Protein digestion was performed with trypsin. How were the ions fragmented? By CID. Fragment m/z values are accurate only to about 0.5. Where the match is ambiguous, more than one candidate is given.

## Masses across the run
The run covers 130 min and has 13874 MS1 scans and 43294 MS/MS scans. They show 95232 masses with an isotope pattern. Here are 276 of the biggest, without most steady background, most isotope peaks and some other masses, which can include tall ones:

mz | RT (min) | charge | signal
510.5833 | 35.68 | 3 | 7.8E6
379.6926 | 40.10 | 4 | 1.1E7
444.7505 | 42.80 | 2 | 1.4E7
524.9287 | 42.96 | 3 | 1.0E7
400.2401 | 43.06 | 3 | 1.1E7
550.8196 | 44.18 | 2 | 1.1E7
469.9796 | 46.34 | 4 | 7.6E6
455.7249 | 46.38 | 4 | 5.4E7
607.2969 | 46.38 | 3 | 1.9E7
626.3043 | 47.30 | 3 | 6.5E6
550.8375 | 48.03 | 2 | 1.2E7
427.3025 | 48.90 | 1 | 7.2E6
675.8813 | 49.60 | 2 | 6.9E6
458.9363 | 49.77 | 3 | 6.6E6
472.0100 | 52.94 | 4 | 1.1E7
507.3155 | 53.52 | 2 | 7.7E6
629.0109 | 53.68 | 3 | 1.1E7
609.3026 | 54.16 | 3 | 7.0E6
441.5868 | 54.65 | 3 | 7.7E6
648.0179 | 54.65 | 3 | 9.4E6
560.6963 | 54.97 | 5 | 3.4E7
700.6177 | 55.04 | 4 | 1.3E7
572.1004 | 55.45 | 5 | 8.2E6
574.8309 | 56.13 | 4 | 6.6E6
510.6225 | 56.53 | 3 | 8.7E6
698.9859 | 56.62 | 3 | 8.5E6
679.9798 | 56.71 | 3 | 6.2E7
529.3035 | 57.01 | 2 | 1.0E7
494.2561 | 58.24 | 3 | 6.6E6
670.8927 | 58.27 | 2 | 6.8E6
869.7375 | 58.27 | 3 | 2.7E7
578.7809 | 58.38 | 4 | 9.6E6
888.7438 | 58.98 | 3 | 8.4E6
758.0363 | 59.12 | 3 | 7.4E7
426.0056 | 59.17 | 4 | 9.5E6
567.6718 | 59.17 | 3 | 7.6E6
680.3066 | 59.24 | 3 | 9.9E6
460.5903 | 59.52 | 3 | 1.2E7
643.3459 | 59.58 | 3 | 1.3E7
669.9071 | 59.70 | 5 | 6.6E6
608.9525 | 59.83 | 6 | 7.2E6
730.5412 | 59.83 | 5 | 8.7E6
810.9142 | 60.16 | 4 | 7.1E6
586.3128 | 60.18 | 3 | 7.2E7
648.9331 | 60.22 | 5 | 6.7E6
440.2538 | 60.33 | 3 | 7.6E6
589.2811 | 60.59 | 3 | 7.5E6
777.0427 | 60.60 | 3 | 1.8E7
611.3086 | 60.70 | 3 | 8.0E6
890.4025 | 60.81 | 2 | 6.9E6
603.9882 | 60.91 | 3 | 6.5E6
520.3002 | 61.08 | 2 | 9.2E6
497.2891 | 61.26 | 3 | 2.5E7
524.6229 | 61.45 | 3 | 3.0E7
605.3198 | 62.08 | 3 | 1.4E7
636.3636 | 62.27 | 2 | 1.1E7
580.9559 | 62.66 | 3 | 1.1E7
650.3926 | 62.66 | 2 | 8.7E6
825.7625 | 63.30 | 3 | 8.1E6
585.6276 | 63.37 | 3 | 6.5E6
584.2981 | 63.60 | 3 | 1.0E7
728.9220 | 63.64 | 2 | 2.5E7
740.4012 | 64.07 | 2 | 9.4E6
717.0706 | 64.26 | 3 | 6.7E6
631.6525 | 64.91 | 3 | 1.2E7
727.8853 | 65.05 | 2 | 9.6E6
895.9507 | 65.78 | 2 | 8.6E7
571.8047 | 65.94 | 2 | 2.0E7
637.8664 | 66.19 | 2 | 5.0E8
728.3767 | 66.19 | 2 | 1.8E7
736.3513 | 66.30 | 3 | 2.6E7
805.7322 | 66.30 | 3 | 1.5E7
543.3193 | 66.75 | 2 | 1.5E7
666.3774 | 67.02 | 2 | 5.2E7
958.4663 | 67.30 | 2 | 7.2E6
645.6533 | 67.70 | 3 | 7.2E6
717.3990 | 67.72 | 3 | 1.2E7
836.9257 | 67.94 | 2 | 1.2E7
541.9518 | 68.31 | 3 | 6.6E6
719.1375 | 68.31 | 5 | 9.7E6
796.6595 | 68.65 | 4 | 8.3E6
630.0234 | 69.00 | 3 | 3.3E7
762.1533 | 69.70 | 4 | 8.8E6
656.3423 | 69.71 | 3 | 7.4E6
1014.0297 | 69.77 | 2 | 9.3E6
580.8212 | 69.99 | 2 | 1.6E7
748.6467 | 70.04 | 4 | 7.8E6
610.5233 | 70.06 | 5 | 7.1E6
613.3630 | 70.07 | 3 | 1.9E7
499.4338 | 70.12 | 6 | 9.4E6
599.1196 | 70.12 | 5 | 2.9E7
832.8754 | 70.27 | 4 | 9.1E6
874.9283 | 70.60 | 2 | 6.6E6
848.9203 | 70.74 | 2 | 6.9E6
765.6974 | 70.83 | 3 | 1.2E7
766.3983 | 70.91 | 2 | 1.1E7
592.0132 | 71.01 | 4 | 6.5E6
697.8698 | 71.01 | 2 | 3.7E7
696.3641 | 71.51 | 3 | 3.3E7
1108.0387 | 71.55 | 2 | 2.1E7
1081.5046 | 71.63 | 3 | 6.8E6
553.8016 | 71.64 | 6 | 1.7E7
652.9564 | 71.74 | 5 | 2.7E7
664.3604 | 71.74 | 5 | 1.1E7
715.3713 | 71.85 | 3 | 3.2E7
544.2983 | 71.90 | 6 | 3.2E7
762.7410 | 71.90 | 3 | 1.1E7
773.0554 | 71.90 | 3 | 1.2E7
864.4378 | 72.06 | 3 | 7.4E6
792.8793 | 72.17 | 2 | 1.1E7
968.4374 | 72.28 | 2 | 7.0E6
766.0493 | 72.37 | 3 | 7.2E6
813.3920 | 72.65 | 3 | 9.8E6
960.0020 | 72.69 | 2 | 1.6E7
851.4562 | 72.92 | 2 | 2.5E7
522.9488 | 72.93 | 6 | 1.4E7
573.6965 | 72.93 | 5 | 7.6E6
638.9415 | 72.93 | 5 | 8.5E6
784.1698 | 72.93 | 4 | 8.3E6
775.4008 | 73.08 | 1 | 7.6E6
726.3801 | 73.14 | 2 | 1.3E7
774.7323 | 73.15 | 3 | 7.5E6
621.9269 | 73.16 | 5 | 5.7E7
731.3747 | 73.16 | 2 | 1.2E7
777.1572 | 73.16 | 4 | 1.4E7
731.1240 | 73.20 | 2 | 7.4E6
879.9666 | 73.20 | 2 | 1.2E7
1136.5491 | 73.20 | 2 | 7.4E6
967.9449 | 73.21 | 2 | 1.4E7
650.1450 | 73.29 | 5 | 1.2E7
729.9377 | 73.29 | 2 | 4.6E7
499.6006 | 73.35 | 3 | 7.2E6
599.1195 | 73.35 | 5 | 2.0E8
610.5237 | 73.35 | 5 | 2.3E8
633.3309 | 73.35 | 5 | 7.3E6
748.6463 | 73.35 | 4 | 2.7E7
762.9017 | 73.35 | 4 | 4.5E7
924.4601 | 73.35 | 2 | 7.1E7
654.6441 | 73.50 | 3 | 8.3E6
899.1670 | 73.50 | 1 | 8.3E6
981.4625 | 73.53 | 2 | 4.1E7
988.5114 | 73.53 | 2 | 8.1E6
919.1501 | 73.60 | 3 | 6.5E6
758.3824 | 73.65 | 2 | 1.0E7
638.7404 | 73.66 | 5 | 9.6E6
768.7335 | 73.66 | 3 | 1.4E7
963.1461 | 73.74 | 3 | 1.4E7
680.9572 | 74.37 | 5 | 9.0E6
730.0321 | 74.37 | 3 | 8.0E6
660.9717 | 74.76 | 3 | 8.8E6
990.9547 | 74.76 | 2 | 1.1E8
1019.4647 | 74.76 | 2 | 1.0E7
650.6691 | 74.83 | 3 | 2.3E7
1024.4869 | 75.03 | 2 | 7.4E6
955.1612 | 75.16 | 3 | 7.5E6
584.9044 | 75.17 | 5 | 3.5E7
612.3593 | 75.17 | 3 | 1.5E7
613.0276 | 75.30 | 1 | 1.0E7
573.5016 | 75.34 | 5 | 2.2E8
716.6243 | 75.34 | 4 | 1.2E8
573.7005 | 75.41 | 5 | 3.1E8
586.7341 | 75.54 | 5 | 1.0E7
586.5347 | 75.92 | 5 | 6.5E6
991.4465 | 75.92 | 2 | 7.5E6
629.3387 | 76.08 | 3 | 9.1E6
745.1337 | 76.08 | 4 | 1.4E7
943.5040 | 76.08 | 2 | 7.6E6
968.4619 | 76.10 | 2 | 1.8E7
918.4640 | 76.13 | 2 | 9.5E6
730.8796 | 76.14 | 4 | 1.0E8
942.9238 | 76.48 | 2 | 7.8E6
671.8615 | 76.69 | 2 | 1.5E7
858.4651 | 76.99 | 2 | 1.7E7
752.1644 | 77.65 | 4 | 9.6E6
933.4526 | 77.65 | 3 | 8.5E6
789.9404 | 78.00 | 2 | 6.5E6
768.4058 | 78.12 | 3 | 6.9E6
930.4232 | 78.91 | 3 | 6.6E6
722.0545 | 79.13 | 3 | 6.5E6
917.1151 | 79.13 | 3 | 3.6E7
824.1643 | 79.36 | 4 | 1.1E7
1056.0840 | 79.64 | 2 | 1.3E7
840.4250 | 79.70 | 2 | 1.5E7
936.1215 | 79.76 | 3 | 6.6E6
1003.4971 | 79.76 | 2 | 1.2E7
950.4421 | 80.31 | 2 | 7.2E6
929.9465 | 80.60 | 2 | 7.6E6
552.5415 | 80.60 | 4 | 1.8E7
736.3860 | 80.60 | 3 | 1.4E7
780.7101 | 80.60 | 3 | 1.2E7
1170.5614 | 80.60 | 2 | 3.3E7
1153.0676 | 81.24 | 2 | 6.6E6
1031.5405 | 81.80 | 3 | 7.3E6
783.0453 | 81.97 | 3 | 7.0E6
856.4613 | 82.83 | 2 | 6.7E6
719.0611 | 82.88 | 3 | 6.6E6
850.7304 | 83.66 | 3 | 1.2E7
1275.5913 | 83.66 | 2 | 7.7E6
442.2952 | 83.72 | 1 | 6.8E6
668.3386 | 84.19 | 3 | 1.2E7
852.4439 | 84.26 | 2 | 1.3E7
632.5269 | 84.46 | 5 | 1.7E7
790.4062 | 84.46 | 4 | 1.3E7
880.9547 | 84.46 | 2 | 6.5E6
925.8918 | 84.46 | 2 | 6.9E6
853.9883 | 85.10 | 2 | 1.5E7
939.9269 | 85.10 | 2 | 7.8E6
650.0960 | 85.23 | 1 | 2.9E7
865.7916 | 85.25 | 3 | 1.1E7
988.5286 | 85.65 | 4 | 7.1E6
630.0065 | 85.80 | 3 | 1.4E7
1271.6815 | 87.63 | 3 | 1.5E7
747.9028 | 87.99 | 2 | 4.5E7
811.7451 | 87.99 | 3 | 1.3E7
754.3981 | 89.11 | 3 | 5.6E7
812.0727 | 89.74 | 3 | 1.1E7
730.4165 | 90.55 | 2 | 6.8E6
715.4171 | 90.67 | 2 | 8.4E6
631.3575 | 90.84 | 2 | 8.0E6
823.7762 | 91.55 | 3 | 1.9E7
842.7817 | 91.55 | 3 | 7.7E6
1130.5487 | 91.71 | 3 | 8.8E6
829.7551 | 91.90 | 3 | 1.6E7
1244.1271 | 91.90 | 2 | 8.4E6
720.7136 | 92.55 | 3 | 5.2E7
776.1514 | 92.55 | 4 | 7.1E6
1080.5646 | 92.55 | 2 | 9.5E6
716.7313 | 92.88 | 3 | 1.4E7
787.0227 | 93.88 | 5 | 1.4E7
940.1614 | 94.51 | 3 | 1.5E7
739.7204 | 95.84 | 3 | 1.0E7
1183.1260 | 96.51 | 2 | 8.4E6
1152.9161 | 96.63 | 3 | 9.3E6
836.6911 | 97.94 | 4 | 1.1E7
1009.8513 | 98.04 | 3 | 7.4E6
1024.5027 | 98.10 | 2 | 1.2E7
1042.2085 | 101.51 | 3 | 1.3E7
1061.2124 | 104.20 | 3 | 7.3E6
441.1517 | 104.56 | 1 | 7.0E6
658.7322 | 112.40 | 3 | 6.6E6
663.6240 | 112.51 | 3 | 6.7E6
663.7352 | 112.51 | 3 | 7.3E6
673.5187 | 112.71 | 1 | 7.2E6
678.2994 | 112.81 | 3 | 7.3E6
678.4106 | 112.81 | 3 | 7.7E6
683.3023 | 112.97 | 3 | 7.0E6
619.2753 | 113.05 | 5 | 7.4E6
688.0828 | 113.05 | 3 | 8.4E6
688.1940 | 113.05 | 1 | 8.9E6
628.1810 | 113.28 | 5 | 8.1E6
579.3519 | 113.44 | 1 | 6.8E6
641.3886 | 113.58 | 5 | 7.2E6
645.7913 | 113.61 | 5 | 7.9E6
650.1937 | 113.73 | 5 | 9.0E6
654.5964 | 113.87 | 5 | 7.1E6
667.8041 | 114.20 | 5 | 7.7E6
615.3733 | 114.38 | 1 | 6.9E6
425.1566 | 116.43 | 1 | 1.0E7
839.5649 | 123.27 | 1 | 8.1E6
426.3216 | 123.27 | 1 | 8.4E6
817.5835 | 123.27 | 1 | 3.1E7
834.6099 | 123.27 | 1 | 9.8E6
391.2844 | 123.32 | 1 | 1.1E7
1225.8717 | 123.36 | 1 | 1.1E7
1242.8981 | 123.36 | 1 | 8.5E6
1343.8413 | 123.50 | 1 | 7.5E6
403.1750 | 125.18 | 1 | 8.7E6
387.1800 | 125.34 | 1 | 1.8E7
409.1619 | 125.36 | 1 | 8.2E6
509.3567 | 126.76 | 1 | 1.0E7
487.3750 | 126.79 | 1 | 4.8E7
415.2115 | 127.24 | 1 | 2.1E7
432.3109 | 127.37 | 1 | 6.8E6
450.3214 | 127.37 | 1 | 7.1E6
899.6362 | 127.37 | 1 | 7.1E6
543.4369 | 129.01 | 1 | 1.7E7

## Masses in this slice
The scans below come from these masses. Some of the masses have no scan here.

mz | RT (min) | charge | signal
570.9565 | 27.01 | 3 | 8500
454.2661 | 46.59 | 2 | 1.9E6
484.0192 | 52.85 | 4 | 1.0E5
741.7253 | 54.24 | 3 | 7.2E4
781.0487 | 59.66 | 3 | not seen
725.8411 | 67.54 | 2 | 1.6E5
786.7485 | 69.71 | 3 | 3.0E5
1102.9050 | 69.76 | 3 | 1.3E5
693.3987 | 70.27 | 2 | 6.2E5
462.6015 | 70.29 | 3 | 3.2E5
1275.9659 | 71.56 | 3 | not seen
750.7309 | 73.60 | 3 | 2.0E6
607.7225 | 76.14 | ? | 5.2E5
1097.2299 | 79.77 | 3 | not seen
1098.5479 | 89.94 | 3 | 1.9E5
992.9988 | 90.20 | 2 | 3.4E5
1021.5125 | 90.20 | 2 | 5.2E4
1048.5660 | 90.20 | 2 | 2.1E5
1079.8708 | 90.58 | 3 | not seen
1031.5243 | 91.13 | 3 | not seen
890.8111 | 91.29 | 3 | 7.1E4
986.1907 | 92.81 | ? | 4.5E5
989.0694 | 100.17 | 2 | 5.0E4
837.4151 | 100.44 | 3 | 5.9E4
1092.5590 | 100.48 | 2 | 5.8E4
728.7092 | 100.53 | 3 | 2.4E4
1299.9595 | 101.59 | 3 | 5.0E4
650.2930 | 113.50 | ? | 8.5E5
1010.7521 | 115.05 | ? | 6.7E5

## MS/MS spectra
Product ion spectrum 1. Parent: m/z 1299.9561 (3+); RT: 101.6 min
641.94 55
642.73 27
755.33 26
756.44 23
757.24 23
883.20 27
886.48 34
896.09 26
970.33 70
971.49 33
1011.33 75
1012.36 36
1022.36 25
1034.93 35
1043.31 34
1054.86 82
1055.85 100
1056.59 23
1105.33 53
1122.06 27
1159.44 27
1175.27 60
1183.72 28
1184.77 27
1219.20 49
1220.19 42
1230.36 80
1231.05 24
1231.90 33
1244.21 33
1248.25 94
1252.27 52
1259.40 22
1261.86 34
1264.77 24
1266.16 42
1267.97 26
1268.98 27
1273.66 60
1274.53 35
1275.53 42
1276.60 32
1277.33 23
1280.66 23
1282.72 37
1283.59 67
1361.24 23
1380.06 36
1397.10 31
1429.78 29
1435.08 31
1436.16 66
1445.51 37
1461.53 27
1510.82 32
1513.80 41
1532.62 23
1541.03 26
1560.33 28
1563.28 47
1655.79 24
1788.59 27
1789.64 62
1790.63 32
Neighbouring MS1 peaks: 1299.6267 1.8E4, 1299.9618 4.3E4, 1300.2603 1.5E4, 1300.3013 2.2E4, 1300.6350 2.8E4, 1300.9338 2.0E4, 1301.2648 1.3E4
Rank 1: DLDKAN[Deamidated]YLSQALQAGTVWINC[Carbamidomethyl]YDVFGAQSPFGGYK
Confidence: very weak, 15%
Other possibilities: DLDKANYLSQ[Deamidated]ALQAGTVWINC[Carbamidomethyl]YDVFGAQSPFGGYK [very weak, 10%]; DLDKANYLSQALQ[Deamidated]AGTVWINC[Carbamidomethyl]YDVFGAQSPFGGYK [very weak, 10%]; DLDKANYLSQALQAGTVWINC[Carbamidomethyl]YDVFGAQ[Deamidated]SPFGGYK [very weak, 5%]
Positional isomers that this scan does not fully resolve.
Annotated peaks for the first candidate:
| m/z | ion |
|---|---|
| 755.33 | y7+ |
| 883.20 | y8+ |
| 1011.33 | y10+ |
| 1012.36 | y10+ iso1 |
| 1054.86 | y18++ |
| 1183.72 | y21++ |
| 1219.20 | y22++ |
| 1283.59 | y23++ |
| 1461.53 | b13+ |
| 1532.62 | b14+ |
| 1789.64 | b17+ |
| 1790.63 | b17+ iso1 |

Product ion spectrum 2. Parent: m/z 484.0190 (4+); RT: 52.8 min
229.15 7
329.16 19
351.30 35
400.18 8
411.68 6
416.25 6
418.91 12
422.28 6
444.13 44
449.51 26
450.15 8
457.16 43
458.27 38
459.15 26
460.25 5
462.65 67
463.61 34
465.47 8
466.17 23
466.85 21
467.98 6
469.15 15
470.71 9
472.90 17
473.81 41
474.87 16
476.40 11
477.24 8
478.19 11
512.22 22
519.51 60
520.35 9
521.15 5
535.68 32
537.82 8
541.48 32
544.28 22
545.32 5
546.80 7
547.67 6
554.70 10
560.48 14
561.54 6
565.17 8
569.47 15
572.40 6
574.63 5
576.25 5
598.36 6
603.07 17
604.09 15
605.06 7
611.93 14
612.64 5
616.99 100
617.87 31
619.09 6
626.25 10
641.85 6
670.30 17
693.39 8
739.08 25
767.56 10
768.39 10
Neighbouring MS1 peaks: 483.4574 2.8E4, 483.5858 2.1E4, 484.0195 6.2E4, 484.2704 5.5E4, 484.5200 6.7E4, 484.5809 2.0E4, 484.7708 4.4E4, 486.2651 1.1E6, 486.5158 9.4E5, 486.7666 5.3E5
Rank 1: no confident match

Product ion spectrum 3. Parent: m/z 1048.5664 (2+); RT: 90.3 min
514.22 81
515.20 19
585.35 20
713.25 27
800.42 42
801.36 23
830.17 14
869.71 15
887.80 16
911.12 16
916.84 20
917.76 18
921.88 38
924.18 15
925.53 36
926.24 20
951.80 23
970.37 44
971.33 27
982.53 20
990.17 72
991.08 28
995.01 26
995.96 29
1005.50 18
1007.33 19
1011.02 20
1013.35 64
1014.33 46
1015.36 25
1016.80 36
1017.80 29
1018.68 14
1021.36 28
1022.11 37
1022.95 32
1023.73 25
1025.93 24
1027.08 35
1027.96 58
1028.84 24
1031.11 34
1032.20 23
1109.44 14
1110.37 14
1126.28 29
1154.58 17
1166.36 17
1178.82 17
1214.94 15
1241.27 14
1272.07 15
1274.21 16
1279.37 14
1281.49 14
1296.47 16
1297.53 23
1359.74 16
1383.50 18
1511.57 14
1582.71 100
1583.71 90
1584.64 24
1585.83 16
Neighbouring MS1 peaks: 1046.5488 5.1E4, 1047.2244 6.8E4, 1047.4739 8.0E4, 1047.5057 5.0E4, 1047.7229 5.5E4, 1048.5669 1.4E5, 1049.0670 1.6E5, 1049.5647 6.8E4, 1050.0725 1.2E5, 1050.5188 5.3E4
Rank 1: [Carbamidomethyl]-SGLGDDLVQALGLSKAPGLEV
Confidence: very weak, 35%
Other possibilities: none
Annotated peaks:
| m/z | ion |
|---|---|
| 514.22 | y5+ |
| 515.20 | y5+ iso1 |
| 585.35 | y6+ |
| 713.25 | y7+ |
| 800.42 | y8+ |
| 801.36 | y8+ iso1 |
| 924.18 | b9-H2O+ |
| 925.53 | b19++ |
| 970.37 | y10+ |
| 971.33 | y10+ iso1 |
| 990.17 | b20++ |
| 1013.35 | b10+ |
| 1014.33 | b10+ iso1 |
| 1109.44 | b11-NH3+ |
| 1126.28 | b11+ |
| 1154.58 | y12+ |
| 1166.36 | b12-NH3+ |
| 1296.47 | b13+ |
| 1383.50 | b14+ |
| 1511.57 | b15+ |
| 1582.71 | b16+ |
| 1583.71 | b16+ iso1 |

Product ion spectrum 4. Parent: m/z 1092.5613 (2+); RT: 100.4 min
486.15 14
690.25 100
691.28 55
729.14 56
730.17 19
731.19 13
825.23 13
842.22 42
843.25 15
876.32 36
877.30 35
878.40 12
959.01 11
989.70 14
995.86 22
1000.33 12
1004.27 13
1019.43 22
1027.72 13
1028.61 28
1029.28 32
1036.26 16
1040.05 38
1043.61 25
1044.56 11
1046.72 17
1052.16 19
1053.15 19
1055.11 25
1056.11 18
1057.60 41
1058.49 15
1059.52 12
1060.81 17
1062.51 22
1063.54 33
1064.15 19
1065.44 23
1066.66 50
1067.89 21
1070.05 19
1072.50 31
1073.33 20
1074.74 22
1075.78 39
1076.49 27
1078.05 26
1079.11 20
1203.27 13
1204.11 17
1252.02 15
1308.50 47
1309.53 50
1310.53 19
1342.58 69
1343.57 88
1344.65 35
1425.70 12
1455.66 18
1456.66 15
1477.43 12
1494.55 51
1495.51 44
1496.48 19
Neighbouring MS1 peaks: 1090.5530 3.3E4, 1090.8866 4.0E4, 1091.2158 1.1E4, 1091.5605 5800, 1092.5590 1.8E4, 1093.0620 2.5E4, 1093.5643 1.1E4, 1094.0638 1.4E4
Rank 1: [Acetyl]-SVQENELPQQLWPWIFK
Confidence: very strong, 99%
Other possibilities: none
Annotated peaks:
| m/z | ion |
|---|---|
| 486.15 | b4+ |
| 690.25 | y5+ |
| 691.28 | y5+ iso1 |
| 729.14 | b6+ |
| 730.17 | b6+ iso1 |
| 825.23 | b7-NH3+ |
| 842.22 | b7+ |
| 843.25 | b7+ iso1 |
| 876.32 | y6+ |
| 1308.50 | b11+ |
| 1342.58 | y10+ |
| 1455.66 | y11+ |
| 1456.66 | y11+ iso1 |
| 1494.55 | b12+ |
| 1495.51 | b12+ iso1 |

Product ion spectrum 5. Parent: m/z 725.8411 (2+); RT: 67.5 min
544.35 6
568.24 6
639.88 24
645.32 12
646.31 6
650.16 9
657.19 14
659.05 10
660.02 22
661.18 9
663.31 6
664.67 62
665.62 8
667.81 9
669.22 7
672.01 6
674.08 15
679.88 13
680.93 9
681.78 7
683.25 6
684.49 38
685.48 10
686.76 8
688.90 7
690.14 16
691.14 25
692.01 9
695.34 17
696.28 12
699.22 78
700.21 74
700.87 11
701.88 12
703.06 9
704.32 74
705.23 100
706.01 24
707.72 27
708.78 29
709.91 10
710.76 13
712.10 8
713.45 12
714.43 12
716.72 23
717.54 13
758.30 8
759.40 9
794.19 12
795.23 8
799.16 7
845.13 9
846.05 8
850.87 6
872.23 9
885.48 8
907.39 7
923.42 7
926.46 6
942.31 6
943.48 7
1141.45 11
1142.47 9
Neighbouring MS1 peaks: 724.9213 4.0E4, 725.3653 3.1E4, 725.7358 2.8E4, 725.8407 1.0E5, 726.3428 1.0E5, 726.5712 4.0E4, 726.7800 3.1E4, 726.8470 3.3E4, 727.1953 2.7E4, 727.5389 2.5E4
Rank 1: D[Carbamidomethyl]HSFLGFEWQK
Confidence: very weak, 15%
Other possibilities: [Carbamidomethyl]-DHSFLGFEWQK [very weak, 10%]; DH[Carbamidomethyl]SFLGFEWQK [very weak, 5%]
Positional isomers that this scan does not fully resolve.
Annotated peaks for the first candidate:
| m/z | ion |
|---|---|
| 544.35 | b4+ |
| 639.88 | y10++ |
| 657.19 | b5+ |
| 716.72 | parent-H2O++ |
| 794.19 | y6+ |
| 795.23 | y6+ iso1 |
| 907.39 | y7+ |
| 1141.45 | y9+ |
| 1142.47 | y9+ iso1 |

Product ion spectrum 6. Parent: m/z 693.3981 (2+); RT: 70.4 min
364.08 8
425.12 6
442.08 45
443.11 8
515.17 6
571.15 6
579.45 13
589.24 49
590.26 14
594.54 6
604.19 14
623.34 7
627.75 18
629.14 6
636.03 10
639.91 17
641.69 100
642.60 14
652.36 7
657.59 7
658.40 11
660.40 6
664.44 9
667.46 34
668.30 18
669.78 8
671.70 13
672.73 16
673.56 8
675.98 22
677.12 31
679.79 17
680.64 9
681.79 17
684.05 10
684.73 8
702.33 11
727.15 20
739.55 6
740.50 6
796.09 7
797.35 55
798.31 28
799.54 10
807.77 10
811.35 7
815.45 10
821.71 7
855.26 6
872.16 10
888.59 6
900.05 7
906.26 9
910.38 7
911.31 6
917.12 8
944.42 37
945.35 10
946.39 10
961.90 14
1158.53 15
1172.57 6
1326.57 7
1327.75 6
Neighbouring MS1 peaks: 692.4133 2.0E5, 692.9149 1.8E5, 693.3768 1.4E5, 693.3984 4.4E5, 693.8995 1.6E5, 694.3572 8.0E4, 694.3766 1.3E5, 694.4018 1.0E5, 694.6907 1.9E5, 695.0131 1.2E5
Rank 1: [Carbamidomethyl]-RFLDLLEPLGR
Confidence: very weak, 35%
Other possibilities: none
Annotated peaks:
| m/z | ion |
|---|---|
| 425.12 | y4-NH3+ |
| 442.08 | y4+ |
| 443.11 | y4+ iso1 |
| 589.24 | b4+ |
| 590.26 | b4+ iso1 |
| 702.33 | b5+ |
| 797.35 | y7+ |
| 798.31 | y7+ iso1 |
| 815.45 | b6+ |
| 944.42 | b7+ |
| 945.35 | b7+ iso1 |
| 1172.57 | y10+ |

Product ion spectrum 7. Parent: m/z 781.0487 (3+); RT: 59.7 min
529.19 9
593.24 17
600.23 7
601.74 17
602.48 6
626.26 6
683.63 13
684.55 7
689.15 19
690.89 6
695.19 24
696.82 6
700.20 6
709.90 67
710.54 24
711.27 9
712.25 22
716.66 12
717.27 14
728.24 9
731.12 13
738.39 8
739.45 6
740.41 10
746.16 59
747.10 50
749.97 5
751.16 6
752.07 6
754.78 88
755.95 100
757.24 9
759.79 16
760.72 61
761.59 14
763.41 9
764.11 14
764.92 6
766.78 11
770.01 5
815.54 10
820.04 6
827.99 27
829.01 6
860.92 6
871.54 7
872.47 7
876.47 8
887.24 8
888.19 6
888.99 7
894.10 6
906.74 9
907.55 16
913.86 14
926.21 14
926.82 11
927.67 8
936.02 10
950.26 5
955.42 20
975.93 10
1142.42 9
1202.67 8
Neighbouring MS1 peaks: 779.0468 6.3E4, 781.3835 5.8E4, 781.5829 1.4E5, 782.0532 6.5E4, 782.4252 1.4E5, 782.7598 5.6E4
Rank 1: no confident match

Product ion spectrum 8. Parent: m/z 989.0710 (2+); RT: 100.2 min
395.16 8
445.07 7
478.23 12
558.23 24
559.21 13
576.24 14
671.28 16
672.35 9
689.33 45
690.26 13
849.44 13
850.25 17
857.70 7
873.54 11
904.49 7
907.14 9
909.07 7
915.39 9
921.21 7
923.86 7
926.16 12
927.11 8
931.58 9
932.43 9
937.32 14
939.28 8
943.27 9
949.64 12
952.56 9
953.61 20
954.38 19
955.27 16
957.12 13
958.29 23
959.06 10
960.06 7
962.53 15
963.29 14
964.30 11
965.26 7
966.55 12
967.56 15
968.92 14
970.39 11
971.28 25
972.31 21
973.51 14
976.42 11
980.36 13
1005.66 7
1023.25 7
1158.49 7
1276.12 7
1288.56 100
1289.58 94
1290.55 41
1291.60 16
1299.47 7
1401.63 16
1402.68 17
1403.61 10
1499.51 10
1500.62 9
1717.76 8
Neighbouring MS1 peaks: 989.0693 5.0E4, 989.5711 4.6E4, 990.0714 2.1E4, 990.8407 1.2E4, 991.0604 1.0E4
Rank 1: VYISLLPLDDGLSLAFKI
Confidence: very strong, 99%
Other possibilities: none
Annotated peaks:
| m/z | ion |
|---|---|
| 445.07 | b4-H2O+ |
| 478.23 | y4+ |
| 558.23 | b5-H2O+ |
| 576.24 | b5+ |
| 671.28 | b6-H2O+ |
| 672.35 | b6-H2O+ iso1 |
| 689.33 | b6+ |
| 690.26 | b6+ iso1 |
| 857.70 | y16++ |
| 923.86 | b17++ |
| 1158.49 | a11+ |
| 1288.56 | y12+ |
| 1289.58 | y12+ iso1 |
| 1299.47 | b12+ |
| 1401.63 | y13+ |
| 1402.68 | y13+ iso1 |
| 1717.76 | b16+ |

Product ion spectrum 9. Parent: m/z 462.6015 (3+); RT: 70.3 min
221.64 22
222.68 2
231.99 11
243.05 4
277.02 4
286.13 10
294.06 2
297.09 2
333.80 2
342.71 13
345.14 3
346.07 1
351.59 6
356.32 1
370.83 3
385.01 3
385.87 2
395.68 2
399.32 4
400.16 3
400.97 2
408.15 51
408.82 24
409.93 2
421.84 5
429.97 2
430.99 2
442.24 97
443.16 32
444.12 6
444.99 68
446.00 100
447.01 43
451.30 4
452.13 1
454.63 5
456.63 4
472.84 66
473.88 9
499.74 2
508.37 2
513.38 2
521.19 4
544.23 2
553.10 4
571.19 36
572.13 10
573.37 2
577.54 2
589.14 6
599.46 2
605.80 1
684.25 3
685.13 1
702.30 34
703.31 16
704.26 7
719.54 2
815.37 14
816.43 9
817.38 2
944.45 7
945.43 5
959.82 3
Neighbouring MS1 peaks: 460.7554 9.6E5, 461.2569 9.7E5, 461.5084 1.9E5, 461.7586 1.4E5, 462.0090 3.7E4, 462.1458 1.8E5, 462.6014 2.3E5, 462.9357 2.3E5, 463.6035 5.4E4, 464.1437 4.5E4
Rank 1: [Carbamidomethyl]-RFLDLLEPLGR
Confidence: weak, 60%
Other possibilities: none
Annotated peaks:
| m/z | ion |
|---|---|
| 221.64 | y4++ |
| 231.99 | y2+ |
| 277.02 | y5-H2O++ |
| 286.13 | y5++ |
| 342.71 | y6++ or b5-H2O++ |
| 345.14 | y3+ |
| 351.59 | b5++ |
| 408.15 | b6++ |
| 442.24 | y4+ |
| 443.16 | y4+ iso1 |
| 472.84 | b7++ |
| 513.38 | y9++ |
| 521.19 | b8++ |
| 571.19 | y5+ |
| 589.14 | b4+ |
| 702.30 | b5+ |
| 703.31 | b5+ iso1 |
| 815.37 | b6+ |
| 816.43 | b6+ iso1 |
| 944.45 | b7+ |
| 945.43 | b7+ iso1 |

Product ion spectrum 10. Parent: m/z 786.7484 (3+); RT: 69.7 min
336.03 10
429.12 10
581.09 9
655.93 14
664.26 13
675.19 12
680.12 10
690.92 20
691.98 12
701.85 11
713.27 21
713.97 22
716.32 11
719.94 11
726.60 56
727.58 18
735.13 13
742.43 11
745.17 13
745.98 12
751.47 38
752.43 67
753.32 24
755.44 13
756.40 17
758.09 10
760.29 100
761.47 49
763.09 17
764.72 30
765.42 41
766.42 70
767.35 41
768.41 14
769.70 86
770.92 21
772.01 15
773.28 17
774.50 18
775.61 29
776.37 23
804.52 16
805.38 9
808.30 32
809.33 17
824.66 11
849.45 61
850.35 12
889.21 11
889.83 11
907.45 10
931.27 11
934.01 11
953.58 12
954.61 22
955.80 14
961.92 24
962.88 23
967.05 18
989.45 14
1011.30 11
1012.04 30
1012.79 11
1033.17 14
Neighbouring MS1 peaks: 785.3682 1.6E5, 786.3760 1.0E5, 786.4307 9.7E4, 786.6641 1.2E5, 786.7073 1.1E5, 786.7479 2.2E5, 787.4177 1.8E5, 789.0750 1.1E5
Rank 1: [Carbamidomethyl]-RLAPITSDPTEAAAVGAVEASFK
Confidence: very weak, 35%
Other possibilities: none
Annotated peaks:
| m/z | ion |
|---|---|
| 690.92 | b13++ |
| 726.60 | b14++ |
| 751.47 | y7+ |
| 804.52 | b16++ |
| 808.30 | y8+ |
| 809.33 | y8+ iso1 |
| 907.45 | y9+ |
| 989.45 | b20++ |
| 1033.17 | b21++ |

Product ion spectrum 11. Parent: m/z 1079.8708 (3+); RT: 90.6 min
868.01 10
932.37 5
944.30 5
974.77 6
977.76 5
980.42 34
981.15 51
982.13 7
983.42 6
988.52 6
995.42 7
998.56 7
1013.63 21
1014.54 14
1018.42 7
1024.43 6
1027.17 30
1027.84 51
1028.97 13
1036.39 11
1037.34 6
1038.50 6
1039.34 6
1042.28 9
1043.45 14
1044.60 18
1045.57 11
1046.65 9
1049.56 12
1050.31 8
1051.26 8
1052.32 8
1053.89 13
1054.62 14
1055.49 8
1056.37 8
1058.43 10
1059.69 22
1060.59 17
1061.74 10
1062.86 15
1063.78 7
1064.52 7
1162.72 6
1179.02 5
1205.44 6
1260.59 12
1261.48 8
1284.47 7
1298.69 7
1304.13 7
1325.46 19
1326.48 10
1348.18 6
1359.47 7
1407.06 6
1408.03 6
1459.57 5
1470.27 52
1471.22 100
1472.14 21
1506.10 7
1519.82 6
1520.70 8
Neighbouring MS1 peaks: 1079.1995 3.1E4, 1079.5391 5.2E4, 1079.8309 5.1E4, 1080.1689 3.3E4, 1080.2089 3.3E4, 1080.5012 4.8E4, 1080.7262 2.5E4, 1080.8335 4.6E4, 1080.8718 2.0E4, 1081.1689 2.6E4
Rank 1: no peptide assigned

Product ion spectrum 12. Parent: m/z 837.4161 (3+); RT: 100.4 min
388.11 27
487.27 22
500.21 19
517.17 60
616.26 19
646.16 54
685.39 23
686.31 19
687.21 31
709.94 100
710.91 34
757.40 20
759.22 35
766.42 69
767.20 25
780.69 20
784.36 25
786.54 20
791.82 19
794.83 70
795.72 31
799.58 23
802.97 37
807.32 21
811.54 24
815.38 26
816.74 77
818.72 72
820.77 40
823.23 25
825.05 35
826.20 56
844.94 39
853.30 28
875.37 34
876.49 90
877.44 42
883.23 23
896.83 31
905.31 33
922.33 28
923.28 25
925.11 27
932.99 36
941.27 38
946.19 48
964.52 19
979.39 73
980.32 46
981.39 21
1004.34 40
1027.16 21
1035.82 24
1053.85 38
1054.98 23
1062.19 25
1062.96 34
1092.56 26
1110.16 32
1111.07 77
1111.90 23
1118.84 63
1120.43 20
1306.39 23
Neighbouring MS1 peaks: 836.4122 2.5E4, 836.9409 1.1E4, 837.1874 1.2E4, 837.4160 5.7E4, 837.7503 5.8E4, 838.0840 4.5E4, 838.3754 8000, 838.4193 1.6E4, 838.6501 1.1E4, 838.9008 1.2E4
Rank 1: none found

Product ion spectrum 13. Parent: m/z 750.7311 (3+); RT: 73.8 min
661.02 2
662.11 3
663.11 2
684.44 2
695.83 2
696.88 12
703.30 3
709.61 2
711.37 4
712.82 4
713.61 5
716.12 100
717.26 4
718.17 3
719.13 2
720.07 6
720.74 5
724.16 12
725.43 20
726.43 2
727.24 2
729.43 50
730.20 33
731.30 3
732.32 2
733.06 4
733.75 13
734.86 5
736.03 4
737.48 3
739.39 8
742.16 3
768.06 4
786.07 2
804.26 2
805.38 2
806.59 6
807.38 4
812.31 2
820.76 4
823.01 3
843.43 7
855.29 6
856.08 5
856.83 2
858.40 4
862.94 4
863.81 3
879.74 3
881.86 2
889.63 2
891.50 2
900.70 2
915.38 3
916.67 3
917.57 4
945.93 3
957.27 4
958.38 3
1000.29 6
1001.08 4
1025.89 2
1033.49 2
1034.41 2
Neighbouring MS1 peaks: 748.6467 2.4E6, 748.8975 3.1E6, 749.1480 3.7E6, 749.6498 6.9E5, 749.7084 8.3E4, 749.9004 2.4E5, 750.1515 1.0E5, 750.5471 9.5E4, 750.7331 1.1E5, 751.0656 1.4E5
Rank 1: [Carbamidomethyl]-GHSNIYEVFLTQTVDTLKK
Confidence: very weak, 35%
Other possibilities: GH[Carbamidomethyl]SNIYEVFLTQTVDTLKK [very weak, 5%]
Positional isomers that this scan does not fully resolve.
Annotated peaks for the first candidate:
| m/z | ion |
|---|---|
| 696.88 | y12++ |
| 724.16 | b12++ |
| 729.43 | b6+ |
| 858.40 | b7+ |

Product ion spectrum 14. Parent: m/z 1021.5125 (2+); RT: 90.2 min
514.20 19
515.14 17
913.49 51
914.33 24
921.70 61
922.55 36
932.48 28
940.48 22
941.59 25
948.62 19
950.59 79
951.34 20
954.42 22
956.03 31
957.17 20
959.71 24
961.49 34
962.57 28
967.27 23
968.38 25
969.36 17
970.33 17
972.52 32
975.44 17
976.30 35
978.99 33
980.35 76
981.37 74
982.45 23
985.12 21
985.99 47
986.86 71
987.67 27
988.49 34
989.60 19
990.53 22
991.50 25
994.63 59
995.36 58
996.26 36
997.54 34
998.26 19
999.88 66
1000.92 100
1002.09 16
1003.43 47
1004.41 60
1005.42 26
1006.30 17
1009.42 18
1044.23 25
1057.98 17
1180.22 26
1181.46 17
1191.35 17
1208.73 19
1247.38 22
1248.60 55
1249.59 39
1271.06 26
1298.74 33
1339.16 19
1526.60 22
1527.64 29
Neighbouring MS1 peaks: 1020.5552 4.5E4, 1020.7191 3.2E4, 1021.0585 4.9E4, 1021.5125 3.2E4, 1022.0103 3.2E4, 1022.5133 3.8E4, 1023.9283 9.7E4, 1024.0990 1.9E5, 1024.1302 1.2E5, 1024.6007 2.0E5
Rank 1: [Carbamidomethyl]-IGDQEFDSLPALLEFYK
Confidence: very weak, 20%
Other possibilities: AASRQSSTATSSSSTGGSVRR picked at isotope +1 [very weak, 15%]
Another sequence also explains some of the peaks.
Annotated peaks for the first candidate:
| m/z | ion |
|---|---|
| 932.48 | b8-NH3+ |
| 980.35 | y8+ |

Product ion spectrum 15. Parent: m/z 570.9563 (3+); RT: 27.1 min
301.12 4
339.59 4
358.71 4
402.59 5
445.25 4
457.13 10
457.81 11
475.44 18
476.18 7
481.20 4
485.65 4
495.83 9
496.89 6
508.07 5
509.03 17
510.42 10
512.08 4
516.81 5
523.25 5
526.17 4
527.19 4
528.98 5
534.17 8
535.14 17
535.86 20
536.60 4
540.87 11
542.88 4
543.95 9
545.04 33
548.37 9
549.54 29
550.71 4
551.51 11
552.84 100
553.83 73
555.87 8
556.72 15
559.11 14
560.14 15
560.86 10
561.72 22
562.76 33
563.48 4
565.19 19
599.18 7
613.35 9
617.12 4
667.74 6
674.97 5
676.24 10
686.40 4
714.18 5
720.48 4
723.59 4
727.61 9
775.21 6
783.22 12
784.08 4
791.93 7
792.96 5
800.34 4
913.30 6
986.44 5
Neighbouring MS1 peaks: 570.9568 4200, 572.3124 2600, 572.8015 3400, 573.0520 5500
Rank 1: no peptide assigned

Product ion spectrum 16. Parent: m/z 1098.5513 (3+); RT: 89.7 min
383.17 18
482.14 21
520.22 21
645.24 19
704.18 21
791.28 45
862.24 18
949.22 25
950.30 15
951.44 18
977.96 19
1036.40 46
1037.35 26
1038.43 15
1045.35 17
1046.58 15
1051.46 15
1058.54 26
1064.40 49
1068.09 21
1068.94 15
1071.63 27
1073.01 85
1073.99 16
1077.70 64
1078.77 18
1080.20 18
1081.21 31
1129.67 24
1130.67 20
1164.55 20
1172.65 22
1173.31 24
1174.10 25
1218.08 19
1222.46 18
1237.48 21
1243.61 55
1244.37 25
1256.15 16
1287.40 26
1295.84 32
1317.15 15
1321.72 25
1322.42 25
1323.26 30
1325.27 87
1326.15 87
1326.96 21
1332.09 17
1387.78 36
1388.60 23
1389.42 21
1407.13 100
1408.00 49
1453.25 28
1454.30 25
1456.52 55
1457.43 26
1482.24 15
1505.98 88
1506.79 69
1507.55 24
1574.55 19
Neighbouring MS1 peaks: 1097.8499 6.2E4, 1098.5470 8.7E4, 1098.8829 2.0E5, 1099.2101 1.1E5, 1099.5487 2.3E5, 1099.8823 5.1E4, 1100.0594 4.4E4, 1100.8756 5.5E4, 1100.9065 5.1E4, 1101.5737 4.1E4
Rank 1: [Carbamidomethyl]-LLVVYPWTQRYFDSFGDLSSASAIMGNAK
Confidence: weak, 60%
Other possibilities: none
Annotated peaks:
| m/z | ion |
|---|---|
| 383.17 | b3+ |
| 482.14 | b4+ |
| 520.22 | y5+ |
| 645.24 | b5+ |
| 704.18 | y7+ |
| 791.28 | y8+ |
| 862.24 | y9+ |
| 949.22 | y10+ |
| 950.30 | y10+ iso1 |
| 977.96 | b15-H2O++ |
| 1036.40 | y11+ |
| 1037.35 | y11+ iso1 |
| 1073.01 | b17++ |
| 1129.67 | b18++ |
| 1173.31 | b19++ |
| 1295.84 | b22++ |
| 1321.72 | y14+ |
| 1325.27 | y24++ |
| 1387.78 | b24++ |
| 1407.13 | y25++ |
| 1453.25 | b25++ |
| 1456.52 | y26++ |
| 1505.98 | y27++ |
| 1574.55 | b28++ |

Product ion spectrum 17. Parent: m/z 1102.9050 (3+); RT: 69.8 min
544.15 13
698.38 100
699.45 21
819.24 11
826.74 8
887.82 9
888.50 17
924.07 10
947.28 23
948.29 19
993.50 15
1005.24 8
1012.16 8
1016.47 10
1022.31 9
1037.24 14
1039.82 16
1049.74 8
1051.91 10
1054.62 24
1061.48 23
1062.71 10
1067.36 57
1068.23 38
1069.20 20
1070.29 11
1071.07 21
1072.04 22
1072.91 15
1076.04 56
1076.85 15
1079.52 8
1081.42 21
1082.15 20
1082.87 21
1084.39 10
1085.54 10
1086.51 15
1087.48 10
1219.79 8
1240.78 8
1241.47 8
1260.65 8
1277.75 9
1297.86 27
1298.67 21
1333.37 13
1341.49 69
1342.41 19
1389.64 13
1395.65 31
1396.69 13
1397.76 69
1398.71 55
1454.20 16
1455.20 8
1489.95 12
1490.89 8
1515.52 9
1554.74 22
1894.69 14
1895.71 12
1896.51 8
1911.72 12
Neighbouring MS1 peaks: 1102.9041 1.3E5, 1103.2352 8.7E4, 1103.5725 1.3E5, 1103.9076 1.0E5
Rank 1: QAEAILSNQEYTLAHLEPPDSLAAAEAGIRK
Confidence: strong, 90%
Other possibilities: none
Annotated peaks:
| m/z | ion |
|---|---|
| 544.15 | y5+ or y11++ |
| 698.38 | y14++ |
| 887.82 | y17++ |
| 1005.24 | b18++ |
| 1067.36 | b10-NH3+ |
| 1068.23 | b10-NH3+ iso1 |
| 1084.39 | b10+ |
| 1086.51 | y11+ |
| 1087.48 | y11+ iso1 |
| 1240.78 | y23++ |
| 1297.86 | y24++ |
| 1341.49 | y25++ |
| 1395.65 | y14+ |
| 1396.69 | y14+ iso1 |
| 1397.76 | y26++ |
| 1454.20 | y27++ |
| 1489.95 | y28++ |
| 1554.74 | y29++ |

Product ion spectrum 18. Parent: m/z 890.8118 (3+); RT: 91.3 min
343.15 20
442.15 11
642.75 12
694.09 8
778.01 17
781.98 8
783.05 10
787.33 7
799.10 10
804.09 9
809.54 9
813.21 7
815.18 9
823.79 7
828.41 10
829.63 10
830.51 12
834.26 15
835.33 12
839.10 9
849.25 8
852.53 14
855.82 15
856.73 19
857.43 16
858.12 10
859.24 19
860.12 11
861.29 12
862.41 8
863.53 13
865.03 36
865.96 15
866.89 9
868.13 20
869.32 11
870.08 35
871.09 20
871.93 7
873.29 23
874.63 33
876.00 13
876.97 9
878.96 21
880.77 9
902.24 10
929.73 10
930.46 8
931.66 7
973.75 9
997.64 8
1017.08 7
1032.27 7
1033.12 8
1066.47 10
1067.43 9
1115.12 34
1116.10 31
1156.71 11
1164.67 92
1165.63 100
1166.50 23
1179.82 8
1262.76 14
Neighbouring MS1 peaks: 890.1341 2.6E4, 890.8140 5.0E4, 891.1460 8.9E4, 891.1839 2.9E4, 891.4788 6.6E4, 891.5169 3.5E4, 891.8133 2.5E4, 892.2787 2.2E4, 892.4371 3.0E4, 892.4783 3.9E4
Rank 1: [Carbamidomethyl]-SRDIEVLEGMPLFAELSGNLVPVK
Confidence: very weak, 30%
Other possibilities: none
Annotated peaks:
| m/z | ion |
|---|---|
| 343.15 | y3+ |
| 442.15 | y4+ |
| 642.75 | b11++ |
| 694.09 | y13++ |
| 852.53 | b7-H2O+ |
| 873.29 | b15++ |
| 929.73 | b16++ |
| 1115.12 | b20++ |
| 1164.67 | b21++ |
| 1262.76 | b23++ |

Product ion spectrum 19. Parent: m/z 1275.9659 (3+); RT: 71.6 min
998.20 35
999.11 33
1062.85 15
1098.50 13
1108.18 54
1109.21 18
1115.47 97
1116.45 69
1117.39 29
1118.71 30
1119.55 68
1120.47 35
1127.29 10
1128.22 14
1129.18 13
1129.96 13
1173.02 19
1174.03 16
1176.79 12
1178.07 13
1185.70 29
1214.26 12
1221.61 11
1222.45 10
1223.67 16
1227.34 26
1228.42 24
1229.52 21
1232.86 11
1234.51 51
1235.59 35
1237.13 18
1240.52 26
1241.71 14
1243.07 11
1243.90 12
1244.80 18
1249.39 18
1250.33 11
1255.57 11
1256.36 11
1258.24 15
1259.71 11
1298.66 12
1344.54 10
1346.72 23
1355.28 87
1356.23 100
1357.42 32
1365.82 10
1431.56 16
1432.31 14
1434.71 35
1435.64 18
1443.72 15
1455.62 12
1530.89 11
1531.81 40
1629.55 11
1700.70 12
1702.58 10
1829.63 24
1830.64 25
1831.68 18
Rank 1: DGLGQSSERELTQEVAEPEEAIVQIPQAGGENTITK picked at isotope +2
Confidence: moderate, 70%
Other possibilities: DGLGQSSERELTQEVAEPEEAIVQIPQAGGEN[Deamidated]TITK picked at isotope +1 [very weak, 15%]
The extra dalton could be deamidation or an isotope peak.
Annotated peaks for the first candidate:
| m/z | ion |
|---|---|
| 998.20 | y19++ |
| 1062.85 | y20++ |
| 1115.47 | y11+ |
| 1116.45 | y11+ iso1 |
| 1118.71 | y31+++ |
| 1119.55 | b21-H2O++ |
| 1128.22 | b21++ |
| 1234.51 | b23++ |
| 1256.36 | b12-NH3+ |
| 1298.66 | b24++ |
| 1355.28 | b25++ |
| 1356.23 | y13+ |
| 1357.42 | y13+ iso1 |
| 1455.62 | y14+ |
| 1531.81 | b29++ |
| 1629.55 | b15+ |
| 1700.70 | b16+ |
| 1829.63 | b17+ |
| 1830.64 | b17+ iso1 |

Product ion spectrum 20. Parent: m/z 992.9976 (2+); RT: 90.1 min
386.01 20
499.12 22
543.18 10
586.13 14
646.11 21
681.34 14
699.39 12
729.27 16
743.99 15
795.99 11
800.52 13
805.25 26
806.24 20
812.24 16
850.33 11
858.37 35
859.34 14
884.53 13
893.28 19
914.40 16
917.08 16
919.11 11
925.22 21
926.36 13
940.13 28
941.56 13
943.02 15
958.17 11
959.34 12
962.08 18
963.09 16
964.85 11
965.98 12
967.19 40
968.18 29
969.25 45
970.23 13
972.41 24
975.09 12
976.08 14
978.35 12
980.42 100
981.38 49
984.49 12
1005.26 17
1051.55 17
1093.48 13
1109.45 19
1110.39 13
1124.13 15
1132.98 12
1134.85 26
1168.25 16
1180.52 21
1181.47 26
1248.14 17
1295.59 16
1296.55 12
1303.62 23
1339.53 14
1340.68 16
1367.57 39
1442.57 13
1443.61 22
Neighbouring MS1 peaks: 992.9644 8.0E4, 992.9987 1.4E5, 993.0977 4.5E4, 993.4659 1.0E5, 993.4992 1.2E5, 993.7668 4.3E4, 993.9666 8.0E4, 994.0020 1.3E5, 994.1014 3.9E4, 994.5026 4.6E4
Rank 1: IGDQEFDSLPALLEFYK
Confidence: very strong, 99%
Other possibilities: none
Annotated peaks:
| m/z | ion |
|---|---|
| 386.01 | a4+ |
| 543.18 | b5+ |
| 586.13 | y4+ |
| 681.34 | y5-H2O+ |
| 699.39 | y5+ |
| 805.25 | b7+ |
| 812.24 | y6+ |
| 850.33 | y14++ |
| 980.42 | y8+ |
| 981.38 | y8+ iso1 |
| 1005.26 | b9+ |
| 1093.48 | y9+ |
| 1180.52 | y10+ |
| 1295.59 | y11+ |
| 1296.55 | y11+ iso1 |
| 1442.57 | y12+ |

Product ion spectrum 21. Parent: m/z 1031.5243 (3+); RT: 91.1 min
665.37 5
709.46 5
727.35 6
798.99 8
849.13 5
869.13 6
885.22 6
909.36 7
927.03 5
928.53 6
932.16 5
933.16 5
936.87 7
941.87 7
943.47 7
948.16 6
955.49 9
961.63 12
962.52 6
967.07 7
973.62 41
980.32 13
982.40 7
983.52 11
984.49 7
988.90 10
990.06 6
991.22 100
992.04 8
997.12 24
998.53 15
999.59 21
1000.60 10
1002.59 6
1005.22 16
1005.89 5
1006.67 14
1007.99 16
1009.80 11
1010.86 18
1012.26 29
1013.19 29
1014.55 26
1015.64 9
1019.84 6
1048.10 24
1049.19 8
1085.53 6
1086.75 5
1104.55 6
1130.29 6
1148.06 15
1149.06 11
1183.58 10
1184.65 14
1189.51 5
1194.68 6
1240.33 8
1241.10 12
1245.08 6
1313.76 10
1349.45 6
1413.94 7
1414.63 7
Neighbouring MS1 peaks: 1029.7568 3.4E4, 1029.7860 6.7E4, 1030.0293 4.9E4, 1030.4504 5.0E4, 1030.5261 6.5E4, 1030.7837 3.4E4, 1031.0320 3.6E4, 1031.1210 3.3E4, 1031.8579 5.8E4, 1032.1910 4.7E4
Rank 1: EHEAFLASLAGAQEDFNYLLELDKQIK
Confidence: strong, 90%
Other possibilities: none
Annotated peaks:
| m/z | ion |
|---|---|
| 727.35 | b6+ |
| 998.53 | b9+ |
| 1048.10 | y18++ |
| 1104.55 | y19++ |
| 1148.06 | y20++ |
| 1183.58 | y21++ |
| 1240.33 | y22++ |
| 1313.76 | y23++ |
| 1349.45 | y24++ |
| 1413.94 | y25++ |

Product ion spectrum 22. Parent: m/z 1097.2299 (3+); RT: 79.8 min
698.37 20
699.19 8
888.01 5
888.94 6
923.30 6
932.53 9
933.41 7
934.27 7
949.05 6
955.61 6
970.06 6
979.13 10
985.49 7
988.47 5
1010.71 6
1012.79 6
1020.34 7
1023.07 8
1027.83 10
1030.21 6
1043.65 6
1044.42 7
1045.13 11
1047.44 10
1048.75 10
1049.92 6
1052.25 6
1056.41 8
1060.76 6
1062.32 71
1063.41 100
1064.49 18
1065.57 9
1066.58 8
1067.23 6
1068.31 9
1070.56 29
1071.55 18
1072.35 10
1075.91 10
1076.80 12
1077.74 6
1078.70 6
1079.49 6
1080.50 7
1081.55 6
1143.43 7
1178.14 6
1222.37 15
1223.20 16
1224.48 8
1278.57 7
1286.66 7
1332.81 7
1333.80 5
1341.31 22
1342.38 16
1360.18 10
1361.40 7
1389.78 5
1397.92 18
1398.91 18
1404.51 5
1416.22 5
Compared with scan 17, this peptide measures about 17.03 Da lighter. Recurring here: that scan's y14++, y17++, y25++ and y26++.
Rank 1: [Gln->pyro-Glu]-QAEAILSNQEYTLAHLEPPDSLAAAEAGIRK
Confidence: strong, 90%
Other possibilities: none
Annotated peaks:
| m/z | ion |
|---|---|
| 698.37 | y14++ |
| 888.01 | y17++ |
| 932.53 | y26+++ |
| 1045.13 | b19++ |
| 1048.75 | b30+++ |
| 1341.31 | y25++ |
| 1397.92 | y26++ |

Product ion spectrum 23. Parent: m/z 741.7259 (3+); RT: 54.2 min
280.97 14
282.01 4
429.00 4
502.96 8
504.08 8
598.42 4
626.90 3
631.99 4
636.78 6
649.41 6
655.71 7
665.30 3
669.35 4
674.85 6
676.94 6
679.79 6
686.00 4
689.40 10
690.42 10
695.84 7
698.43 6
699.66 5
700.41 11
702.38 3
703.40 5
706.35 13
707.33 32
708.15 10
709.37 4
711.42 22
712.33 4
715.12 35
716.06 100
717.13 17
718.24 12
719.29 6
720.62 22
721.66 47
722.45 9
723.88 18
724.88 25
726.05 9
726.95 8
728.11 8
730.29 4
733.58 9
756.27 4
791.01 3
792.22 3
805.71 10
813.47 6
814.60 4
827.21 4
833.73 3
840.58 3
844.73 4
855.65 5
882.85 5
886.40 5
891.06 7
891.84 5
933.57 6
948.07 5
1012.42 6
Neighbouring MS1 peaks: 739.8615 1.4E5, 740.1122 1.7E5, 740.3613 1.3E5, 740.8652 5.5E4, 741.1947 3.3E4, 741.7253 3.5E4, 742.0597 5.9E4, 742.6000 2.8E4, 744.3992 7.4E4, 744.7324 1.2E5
Rank 1: LSEIAE[Carbamidomethyl]LKDQLVAGEHSQAK
Confidence: very weak, 25%
Other possibilities: [Carbamidomethyl]-LSEIAELKDQLVAGEHSQAK [very weak, 10%]
Positional isomers that this scan does not fully resolve.
Annotated peaks for the first candidate:
| m/z | ion |
|---|---|
| 649.41 | b11++ |
| 700.41 | b6+ |
| 706.35 | y13++ |
| 756.27 | y7+ |
| 813.47 | b7+ |
| 855.65 | y15++ |
| 891.06 | y16++ |

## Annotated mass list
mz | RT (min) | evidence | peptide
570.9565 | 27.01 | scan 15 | not assigned
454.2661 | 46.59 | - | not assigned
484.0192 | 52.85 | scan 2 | not assigned
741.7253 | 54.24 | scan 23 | LSEIAE[Carbamidomethyl]LKDQLVAGEHSQAK (only a guess)
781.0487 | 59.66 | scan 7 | not assigned
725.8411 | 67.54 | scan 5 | D[Carbamidomethyl]HSFLGFEWQK (only a guess)
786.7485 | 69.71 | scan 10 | [Carbamidomethyl]-RLAPITSDPTEAAAVGAVEASFK (only a guess)
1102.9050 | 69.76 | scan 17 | QAEAILSNQEYTLAHLEPPDSLAAAEAGIRK
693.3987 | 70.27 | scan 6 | [Carbamidomethyl]-RFLDLLEPLGR (only a guess)
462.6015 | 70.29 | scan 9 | [Carbamidomethyl]-RFLDLLEPLGR (uncertain)
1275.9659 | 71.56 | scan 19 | DGLGQSSERELTQEVAEPEEAIVQIPQAGGENTITK picked at isotope +2 (uncertain)
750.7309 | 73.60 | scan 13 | [Carbamidomethyl]-GHSNIYEVFLTQTVDTLKK (only a guess)
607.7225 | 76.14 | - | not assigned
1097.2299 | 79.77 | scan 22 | [Gln->pyro-Glu]-QAEAILSNQEYTLAHLEPPDSLAAAEAGIRK
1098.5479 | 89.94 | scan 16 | [Carbamidomethyl]-LLVVYPWTQRYFDSFGDLSSASAIMGNAK (uncertain)
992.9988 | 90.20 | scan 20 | IGDQEFDSLPALLEFYK
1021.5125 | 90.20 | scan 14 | [Carbamidomethyl]-IGDQEFDSLPALLEFYK (only a guess)
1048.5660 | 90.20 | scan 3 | [Carbamidomethyl]-SGLGDDLVQALGLSKAPGLEV (only a guess)
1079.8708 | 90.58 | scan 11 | not assigned
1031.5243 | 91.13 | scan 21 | EHEAFLASLAGAQEDFNYLLELDKQIK
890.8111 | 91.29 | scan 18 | [Carbamidomethyl]-SRDIEVLEGMPLFAELSGNLVPVK (only a guess)
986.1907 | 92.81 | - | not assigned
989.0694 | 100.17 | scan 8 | VYISLLPLDDGLSLAFKI
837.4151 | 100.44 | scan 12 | not assigned
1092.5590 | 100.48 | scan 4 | [Acetyl]-SVQENELPQQLWPWIFK
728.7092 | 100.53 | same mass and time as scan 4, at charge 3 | [Acetyl]-SVQENELPQQLWPWIFK
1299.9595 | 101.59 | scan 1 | DLDKAN[Deamidated]YLSQALQAGTVWINC[Carbamidomethyl]YDVFGAQSPFGGYK (only a guess)
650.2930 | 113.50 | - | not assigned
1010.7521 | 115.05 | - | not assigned